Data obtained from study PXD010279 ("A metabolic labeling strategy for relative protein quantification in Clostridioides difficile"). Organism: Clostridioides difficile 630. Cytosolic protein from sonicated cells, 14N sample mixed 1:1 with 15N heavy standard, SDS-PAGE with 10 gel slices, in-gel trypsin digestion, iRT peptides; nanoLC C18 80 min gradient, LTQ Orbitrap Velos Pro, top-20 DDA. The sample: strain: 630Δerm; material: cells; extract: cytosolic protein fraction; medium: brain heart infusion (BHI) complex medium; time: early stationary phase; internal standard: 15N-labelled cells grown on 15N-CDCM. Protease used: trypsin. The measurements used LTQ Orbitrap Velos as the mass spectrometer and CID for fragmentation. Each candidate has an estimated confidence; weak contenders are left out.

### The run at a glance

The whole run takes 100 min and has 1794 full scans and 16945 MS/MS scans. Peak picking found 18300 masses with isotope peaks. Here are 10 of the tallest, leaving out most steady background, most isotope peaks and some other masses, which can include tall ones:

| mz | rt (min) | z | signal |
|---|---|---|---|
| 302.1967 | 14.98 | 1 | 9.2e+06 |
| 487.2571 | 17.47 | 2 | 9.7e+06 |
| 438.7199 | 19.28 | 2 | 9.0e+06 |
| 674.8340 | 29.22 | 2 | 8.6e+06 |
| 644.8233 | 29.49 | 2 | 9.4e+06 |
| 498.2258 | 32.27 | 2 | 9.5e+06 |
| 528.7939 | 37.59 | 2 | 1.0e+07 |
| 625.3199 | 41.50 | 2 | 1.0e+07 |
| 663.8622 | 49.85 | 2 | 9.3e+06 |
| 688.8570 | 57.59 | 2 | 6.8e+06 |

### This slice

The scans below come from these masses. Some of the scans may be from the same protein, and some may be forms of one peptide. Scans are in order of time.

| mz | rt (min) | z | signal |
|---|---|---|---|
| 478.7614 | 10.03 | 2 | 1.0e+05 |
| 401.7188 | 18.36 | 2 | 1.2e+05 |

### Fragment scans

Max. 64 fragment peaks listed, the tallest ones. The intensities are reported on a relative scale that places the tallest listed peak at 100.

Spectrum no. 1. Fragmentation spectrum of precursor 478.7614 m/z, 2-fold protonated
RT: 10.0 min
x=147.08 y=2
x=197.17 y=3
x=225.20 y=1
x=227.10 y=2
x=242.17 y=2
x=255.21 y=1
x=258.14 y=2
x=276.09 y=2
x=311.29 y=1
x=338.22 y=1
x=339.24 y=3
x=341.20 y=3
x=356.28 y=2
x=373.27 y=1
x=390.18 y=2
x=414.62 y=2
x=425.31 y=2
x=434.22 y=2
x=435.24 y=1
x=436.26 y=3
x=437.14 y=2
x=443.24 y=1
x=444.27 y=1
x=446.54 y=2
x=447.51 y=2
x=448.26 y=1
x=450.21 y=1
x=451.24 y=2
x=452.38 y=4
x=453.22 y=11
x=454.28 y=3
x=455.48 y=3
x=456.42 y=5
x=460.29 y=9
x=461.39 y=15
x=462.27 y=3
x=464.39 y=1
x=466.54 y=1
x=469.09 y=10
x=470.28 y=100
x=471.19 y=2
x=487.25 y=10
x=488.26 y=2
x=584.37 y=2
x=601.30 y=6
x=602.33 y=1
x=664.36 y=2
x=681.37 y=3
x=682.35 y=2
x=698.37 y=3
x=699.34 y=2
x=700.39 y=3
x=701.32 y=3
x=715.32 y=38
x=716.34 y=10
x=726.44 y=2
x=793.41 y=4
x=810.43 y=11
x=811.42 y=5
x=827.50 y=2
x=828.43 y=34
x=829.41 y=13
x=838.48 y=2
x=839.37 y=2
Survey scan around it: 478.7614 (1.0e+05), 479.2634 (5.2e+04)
Assignments: 487.25 = y4, 601.30 = y5 +N, 715.32 = y6 +N, 828.43 = y7 +I, 470.28 = b4, 681.37 = b6 +PN, 341.20 = b6^2, 810.43 = b7 +E, 258.14 = y2-H2O, 811.42 = y7-NH3, 338.22 = b3-H2O, 664.36 = b6-NH3, 793.41 = b7-NH3, 488.26 = y4 isotope, 716.34 = y6 isotope
Candidate: KINNPNEK
Estimated probability: 99%

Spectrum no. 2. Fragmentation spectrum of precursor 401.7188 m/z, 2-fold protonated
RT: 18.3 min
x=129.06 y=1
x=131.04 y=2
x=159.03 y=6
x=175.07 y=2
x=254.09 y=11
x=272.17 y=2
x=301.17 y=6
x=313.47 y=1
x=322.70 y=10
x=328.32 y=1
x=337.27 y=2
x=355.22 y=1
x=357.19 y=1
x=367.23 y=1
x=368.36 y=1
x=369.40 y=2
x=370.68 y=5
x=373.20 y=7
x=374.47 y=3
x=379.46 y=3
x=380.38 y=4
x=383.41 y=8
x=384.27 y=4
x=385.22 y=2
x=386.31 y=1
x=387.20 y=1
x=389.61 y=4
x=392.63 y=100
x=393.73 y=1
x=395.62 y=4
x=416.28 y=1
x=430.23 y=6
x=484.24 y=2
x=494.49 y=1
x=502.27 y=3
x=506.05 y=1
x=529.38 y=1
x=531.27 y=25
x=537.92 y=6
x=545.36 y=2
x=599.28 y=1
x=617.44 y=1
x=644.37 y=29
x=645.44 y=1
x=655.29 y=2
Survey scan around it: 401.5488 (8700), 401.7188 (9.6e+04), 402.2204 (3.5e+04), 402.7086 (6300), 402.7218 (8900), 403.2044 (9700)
Assignments: 430.23 = y4, 531.27 = y5 +T, 644.37 = y6 +L, 272.17 = b3 +GTL, 373.20 = b4 +T, 599.28 = b6 +EP, 484.24 = b5-H2O
Candidate: GTLTEPGK
Estimated probability: 99%

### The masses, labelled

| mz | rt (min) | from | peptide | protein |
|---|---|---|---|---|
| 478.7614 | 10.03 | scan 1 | KINNPNEK | Glycosyltransferase (Q18CX6) |
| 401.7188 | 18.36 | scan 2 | GTLTEPGK | glnS |